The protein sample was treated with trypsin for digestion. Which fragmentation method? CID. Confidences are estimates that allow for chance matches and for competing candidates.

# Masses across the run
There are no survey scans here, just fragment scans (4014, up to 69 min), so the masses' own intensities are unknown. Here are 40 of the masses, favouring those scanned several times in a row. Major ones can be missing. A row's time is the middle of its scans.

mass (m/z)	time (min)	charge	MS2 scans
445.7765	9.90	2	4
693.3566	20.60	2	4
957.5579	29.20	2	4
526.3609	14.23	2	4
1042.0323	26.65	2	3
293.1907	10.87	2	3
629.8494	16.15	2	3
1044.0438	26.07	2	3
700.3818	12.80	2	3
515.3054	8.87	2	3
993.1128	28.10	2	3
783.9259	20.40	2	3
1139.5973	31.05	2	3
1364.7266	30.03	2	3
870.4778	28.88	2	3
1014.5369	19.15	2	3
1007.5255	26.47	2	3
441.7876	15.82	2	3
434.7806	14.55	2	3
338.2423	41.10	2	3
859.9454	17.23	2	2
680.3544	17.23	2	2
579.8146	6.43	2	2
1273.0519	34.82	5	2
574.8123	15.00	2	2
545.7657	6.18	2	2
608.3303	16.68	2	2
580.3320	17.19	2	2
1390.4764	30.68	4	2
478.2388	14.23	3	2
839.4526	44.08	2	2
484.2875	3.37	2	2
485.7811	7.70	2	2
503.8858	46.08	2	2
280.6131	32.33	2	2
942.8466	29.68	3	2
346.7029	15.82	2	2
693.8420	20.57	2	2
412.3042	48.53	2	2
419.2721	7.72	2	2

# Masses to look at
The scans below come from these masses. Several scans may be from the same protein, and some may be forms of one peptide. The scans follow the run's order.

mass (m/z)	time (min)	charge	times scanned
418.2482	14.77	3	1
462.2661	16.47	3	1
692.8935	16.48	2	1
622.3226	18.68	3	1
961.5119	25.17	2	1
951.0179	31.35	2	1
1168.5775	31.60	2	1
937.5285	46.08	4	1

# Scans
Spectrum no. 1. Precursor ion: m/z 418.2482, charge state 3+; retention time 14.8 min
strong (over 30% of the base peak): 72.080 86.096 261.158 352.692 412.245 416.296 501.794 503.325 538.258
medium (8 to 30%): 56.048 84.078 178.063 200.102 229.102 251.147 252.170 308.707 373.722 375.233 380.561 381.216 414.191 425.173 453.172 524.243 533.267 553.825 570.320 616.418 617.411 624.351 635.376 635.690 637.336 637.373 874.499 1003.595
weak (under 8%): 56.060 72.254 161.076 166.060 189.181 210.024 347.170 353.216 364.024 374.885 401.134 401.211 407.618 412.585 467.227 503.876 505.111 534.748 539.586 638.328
Ranked matches:
* IHTDAVLSLRK [0.98]
Peak identities:
86.096 immonium L/I
412.245 precursor-H2O 3+
72.080 immonium V
501.794 y9 2+
503.325 y4
416.296 y3
538.258 b5
308.707 y5 2+
251.147 b2
637.336 b6
252.170 y4 2+
616.418 y5
553.825 b10 2+
425.173 int HTDA
570.320 y10 2+
467.227 b4

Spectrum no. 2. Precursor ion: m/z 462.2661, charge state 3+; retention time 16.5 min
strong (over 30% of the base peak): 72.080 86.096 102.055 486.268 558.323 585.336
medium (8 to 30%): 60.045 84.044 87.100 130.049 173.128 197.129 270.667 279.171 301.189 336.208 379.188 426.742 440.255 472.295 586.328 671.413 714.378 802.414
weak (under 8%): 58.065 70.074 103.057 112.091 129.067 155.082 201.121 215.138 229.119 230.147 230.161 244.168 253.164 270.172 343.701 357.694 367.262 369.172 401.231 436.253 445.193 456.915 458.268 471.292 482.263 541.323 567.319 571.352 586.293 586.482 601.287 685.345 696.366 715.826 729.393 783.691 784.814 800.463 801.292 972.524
Ranked matches:
* IRSEVEISGIGPK [0.99]
Peak identities:
86.096 immonium L/I
558.323 y6
102.055 immonium E
486.268 b4
72.080 immonium V
585.336 b5
671.413 y7
714.378 b6
84.044 immonium E-H2O
301.189 y3
87.100 immonium L/I isotope
336.208 y7 2+
60.045 immonium S
800.463 y8
229.119 int EV
471.292 y5
244.168 y2
696.366 b6-H2O
155.082 int GP
567.319 b5-H2O
253.164 b2-NH3
445.193 int SEVE
103.057 immonium E isotope
357.694 b6 2+

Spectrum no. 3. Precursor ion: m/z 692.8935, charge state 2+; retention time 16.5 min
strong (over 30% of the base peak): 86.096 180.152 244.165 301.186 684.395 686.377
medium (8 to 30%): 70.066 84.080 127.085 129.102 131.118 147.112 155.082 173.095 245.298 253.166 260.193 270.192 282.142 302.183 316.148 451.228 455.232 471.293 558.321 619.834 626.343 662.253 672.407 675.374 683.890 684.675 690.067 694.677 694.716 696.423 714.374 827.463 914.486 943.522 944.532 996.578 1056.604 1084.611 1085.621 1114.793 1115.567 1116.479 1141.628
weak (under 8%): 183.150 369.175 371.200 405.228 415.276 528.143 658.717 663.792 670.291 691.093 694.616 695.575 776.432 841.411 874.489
The same neutral mass as scan 2, in a different charge state and at about the same time. Shared peaks include scan 2's b6, y2, y3, y5 and y6.
Ranked matches:
* IRSEVEISGIGPK [0.99]
Peak identities:
301.186 y3
86.096 immonium L/I
244.165 y2
684.395 precursor-H2O 2+ isotope
686.377 a6
316.148 int SEV
253.166 b2-NH3
683.890 precursor-H2O 2+
129.102 y1-H2O
127.085 int GP-CO
1085.621 b10 isotope
270.192 b2
914.486 b8
714.374 b6
1084.611 b10
155.082 int GP
1141.628 b11
827.463 b7
619.834 b12 2+
1056.604 a10
84.080 immonium K-NH3
471.293 y5
558.321 y6
147.112 y1
70.066 immonium P
405.228 b7-H2O 2+

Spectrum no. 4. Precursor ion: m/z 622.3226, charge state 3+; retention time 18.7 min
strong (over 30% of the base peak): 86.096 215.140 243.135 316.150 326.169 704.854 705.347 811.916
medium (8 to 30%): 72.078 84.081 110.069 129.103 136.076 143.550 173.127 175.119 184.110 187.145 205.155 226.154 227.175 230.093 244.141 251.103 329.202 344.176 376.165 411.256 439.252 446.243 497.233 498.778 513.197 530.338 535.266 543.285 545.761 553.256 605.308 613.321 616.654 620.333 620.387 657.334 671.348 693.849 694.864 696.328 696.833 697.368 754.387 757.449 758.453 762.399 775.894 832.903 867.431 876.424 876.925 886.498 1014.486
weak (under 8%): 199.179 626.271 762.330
Ranked matches:
* IETLPC[+57.0215]HQEVELAAVR [0.90]
Peak identities:
86.096 immonium L/I
704.854 y12 2+
243.135 b2
215.140 a2
811.916 y14 2+
326.169 b3-H2O
876.925 y15 2+ isotope
344.176 b3
110.069 immonium H
498.778 y9-H2O 2+
876.424 y15 2+
72.078 immonium V
616.654 precursor-NH3 3+
439.252 b4-H2O
545.761 b9-H2O 2+
757.449 y7
886.498 y8
867.431 y15-H2O 2+
696.328 b6-H2O
175.119 y1

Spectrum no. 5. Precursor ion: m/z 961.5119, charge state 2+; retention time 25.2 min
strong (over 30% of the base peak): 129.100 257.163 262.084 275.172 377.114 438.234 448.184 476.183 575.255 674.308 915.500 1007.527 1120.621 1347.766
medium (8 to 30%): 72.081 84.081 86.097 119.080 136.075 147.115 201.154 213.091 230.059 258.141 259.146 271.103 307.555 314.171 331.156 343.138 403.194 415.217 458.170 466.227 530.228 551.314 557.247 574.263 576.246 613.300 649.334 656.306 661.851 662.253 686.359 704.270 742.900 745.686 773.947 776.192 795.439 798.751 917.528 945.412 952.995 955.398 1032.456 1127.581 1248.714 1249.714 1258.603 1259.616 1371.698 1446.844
Ranked matches:
* TC[+57.0215]DVVVKLPDMILYQK [0.99]
Peak identities:
476.183 b4
1007.527 y8
575.255 b5
674.308 b6
275.172 y2
915.500 b8
262.084 b2
377.114 b3
1120.621 y9
1347.766 y11
257.163 y2-H2O
438.234 y3
551.314 y4
686.359 b12 2+
742.900 b13 2+
147.115 y1
795.439 y6
458.170 b4-H2O
314.171 int DVV
1249.714 y10 isotope
84.081 immonium K-NH3
1248.714 y10
1446.844 y12
1127.581 b10
1259.616 b11 isotope
656.306 b6-H2O
1371.698 b12
86.097 immonium L/I
557.247 b5-H2O
72.081 immonium V
258.141 y2-NH3
952.995 precursor-NH3 2+
136.075 immonium Y
1258.603 b11

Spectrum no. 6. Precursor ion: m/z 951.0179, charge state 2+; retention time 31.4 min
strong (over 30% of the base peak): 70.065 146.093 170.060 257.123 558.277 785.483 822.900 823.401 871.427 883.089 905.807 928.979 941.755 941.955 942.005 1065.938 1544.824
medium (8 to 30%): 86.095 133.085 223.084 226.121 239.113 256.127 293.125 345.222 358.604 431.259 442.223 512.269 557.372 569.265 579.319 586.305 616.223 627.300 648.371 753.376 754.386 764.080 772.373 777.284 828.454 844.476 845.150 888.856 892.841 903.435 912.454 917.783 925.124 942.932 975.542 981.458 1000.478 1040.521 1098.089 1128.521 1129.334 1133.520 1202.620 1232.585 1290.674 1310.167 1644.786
Ranked matches:
* LPFTSEEVNVIDVLGLR [0.90]
Peak identities:
70.065 immonium P
785.483 y7
942.005 precursor-H2O 2+
86.095 immonium L/I
903.435 b8
557.372 y5
345.222 y3
1000.478 b9-NH3

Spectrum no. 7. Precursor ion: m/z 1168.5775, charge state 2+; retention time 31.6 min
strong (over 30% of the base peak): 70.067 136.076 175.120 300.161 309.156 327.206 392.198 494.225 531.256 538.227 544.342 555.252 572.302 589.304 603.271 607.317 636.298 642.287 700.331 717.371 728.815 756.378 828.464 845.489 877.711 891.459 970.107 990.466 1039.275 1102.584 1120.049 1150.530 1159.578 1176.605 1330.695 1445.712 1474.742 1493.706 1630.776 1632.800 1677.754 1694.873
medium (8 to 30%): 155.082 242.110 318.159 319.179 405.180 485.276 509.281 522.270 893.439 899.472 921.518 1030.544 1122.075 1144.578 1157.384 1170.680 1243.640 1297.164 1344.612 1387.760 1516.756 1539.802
Ranked matches:
* IGTTYAVNADSVFELLSYNMK [0.99]
Peak identities:
589.304 b6-H2O
555.252 y4
1159.578 precursor-H2O 2+
642.287 y5
891.459 b9
607.317 b6
1330.695 y11
1630.776 y14
136.076 immonium Y
1694.873 b16
538.227 y4-NH3
1445.712 y12
392.198 y3
1516.756 y13
1144.578 y9
1243.640 y10

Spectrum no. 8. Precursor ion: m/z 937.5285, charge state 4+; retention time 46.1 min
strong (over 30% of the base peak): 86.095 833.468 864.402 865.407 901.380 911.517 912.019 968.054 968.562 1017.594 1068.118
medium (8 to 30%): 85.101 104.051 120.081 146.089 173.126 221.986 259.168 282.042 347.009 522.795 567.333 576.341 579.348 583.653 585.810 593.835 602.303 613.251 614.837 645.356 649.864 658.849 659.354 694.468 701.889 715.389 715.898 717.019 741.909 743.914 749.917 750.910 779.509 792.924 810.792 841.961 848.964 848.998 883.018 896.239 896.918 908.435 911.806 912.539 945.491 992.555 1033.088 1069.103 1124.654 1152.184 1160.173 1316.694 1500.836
Ranked matches:
* MFELLVKGVHETLVAQRVVPALITLSSDPEISVR [0.60]
* anything else [0.40]
Peak identities:
86.095 immonium L/I
968.562 y18-NH3 2+ isotope
1017.594 b9
968.054 y18-NH3 2+
659.354 y12 2+ isotope
715.389 y13 2+
658.849 y12 2+
104.051 immonium M
750.910 y14 2+
848.964 y16 2+
741.909 y14-H2O 2+
1316.694 y12
1500.836 y14
602.303 y11 2+
120.081 immonium F

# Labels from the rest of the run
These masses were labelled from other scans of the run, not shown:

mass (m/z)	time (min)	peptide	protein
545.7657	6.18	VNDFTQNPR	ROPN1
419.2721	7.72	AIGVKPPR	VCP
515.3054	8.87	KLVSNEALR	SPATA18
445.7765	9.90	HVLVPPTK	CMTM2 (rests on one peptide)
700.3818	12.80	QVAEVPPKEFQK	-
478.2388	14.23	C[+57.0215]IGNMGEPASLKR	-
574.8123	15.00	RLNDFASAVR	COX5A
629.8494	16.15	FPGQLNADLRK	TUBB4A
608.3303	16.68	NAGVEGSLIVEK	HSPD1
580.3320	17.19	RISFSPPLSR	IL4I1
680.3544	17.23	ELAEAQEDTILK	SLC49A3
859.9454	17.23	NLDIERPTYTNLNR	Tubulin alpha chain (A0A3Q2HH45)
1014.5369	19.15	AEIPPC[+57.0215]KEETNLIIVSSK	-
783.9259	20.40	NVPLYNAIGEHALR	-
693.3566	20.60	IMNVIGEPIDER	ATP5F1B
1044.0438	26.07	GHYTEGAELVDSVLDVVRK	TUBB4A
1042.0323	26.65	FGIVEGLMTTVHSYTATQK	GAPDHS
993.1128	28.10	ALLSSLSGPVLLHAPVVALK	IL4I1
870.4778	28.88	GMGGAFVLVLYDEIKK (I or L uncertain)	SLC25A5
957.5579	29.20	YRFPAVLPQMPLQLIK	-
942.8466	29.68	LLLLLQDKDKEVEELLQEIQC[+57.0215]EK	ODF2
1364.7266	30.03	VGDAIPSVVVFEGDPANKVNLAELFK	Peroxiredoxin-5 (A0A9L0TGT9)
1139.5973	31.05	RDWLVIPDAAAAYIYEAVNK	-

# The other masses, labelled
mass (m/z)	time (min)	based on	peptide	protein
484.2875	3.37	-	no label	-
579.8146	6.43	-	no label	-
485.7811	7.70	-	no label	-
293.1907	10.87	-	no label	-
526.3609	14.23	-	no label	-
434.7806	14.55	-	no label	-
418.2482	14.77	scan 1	IHTDAVLSLRK	-
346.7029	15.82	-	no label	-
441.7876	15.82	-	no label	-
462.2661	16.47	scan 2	IRSEVEISGIGPK	-
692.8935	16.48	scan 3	IRSEVEISGIGPK	-
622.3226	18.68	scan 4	IETLPC[+57.0215]HQEVELAAVR	-
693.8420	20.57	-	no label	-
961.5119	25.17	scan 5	TC[+57.0215]DVVVKLPDMILYQK	-
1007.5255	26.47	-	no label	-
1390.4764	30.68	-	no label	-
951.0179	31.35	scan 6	LPFTSEEVNVIDVLGLR	-
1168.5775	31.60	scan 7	IGTTYAVNADSVFELLSYNMK	-
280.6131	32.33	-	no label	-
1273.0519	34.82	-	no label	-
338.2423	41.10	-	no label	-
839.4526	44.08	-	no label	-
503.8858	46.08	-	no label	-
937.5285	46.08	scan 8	MFELLVKGVHETLVAQRVVPALITLSSDPEISVR (uncertain)	-
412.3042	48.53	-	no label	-